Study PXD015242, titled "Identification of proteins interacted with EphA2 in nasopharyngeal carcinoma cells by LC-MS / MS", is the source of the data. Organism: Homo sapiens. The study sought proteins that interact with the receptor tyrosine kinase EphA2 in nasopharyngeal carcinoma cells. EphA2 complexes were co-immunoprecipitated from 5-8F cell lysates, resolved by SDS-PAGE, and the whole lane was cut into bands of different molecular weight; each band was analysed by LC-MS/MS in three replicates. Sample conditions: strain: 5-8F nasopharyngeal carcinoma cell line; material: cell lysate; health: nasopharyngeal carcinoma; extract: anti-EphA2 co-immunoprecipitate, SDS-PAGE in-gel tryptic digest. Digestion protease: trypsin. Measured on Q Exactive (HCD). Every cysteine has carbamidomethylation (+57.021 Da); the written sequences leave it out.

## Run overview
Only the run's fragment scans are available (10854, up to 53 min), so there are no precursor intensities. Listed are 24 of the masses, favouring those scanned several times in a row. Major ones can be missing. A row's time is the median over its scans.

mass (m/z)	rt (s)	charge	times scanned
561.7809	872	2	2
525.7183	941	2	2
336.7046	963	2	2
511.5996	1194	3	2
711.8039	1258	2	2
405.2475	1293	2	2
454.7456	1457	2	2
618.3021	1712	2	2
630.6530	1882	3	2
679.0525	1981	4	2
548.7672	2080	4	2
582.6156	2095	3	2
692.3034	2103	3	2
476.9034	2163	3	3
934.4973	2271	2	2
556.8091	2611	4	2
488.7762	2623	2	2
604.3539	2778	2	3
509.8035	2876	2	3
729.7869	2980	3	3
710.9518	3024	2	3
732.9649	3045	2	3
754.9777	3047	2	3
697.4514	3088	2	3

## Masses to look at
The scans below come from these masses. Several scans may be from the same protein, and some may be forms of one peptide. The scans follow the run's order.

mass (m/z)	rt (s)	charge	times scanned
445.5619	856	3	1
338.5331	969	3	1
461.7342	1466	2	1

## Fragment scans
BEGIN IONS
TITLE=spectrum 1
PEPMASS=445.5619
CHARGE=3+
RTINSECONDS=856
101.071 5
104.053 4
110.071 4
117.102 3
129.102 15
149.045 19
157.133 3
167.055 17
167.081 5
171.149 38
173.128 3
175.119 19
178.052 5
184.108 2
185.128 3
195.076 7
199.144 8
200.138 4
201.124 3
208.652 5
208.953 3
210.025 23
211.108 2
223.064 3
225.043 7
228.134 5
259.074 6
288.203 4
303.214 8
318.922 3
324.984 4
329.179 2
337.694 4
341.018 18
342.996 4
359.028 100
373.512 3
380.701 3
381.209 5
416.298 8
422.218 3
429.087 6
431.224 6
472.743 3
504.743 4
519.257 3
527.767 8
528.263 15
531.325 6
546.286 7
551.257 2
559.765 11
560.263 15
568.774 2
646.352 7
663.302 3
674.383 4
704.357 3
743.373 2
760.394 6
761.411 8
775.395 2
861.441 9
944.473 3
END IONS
Annotation: 175.12 is y1 +R | 303.21 is y2 +K | 416.30 is y3 +I | 208.65 is y3^2+ | 531.33 is y4 +D | 646.35 is y5 +D | 760.39 is y6 +N | 380.70 is y6^2+ | 861.44 is y7 +T | 431.22 is y7^2+ | 504.74 is y8^2+ +M[+15.9949] | 568.77 is y9^2+ +Q | 199.14 is b2 +VV | 200.14 is y3-NH3^2+ | 743.37 is y6-NH3 | 422.22 is y7-H2O^2+ | 944.47 is y8-CH4SO | 472.74 is y8-CH4SO^2+ | 559.77 is y9-H2O^2+ | 560.26 is y9-NH3^2+ | 171.15 is a2 | 101.07 is imm(Q) | 104.05 is imm(M)
Matches: {"VVQM[+15.9949]TNDDIKR": "99%"}

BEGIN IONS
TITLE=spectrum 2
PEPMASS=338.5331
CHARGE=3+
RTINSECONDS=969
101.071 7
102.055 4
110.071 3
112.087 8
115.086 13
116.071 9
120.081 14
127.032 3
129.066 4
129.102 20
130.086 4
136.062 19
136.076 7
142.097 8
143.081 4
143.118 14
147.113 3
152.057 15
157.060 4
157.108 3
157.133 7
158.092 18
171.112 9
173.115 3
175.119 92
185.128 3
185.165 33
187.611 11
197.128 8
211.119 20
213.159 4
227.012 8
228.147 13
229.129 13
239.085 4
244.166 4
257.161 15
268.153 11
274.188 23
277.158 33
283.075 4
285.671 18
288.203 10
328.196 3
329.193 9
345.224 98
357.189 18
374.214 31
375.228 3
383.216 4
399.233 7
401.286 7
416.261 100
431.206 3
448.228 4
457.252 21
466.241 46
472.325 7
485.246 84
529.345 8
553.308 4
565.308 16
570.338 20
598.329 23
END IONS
Annotation: 175.12 is y1 +R | 274.19 is y2 +V | 345.22 is y3 +A | 173.12 is y3^2+ | 416.26 is y4 +A | 529.35 is y5 +L | 228.15 is b2 +AR | 357.19 is b3 +E | 485.25 is b4 +Q | 598.33 is b5 +L | 157.11 is y1-H2O | 158.09 is y1-NH3 | 257.16 is y2-NH3 | 328.20 is y3-NH3 | 399.23 is y4-NH3 | 211.12 is b2-NH3 | 329.19 is a3 | 457.25 is a4 | 570.34 is a5 | 115.09 is AA-CO internal | 143.08 is AA internal | 143.12 is AV-CO internal | 157.13 is LA-CO internal | 171.11 is AV internal | 185.13 is LA internal | 101.07 is imm(Q) | 102.06 is imm(E) | 112.09 is imm(R-NH3)
Matches: {"AREQLAAVR": "99%"}

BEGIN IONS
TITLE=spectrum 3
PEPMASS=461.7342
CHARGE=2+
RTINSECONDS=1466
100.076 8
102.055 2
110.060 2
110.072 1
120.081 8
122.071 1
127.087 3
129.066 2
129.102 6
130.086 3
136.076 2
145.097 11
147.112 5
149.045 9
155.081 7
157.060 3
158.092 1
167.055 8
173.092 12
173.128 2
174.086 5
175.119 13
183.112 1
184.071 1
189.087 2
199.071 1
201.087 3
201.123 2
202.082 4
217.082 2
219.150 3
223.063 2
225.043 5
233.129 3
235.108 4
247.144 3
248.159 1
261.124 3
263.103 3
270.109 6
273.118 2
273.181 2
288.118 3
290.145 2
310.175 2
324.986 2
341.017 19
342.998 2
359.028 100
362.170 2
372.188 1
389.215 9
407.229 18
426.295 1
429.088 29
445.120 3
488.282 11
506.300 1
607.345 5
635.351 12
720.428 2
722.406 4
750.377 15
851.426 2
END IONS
Annotation: no ion series assigned
Matches: none found

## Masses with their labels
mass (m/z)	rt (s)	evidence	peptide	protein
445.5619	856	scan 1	VVQM[+15.9949]TNDDIKR	EPHA2
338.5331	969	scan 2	AREQLAAVR	UBXN1
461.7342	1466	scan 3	unknown	-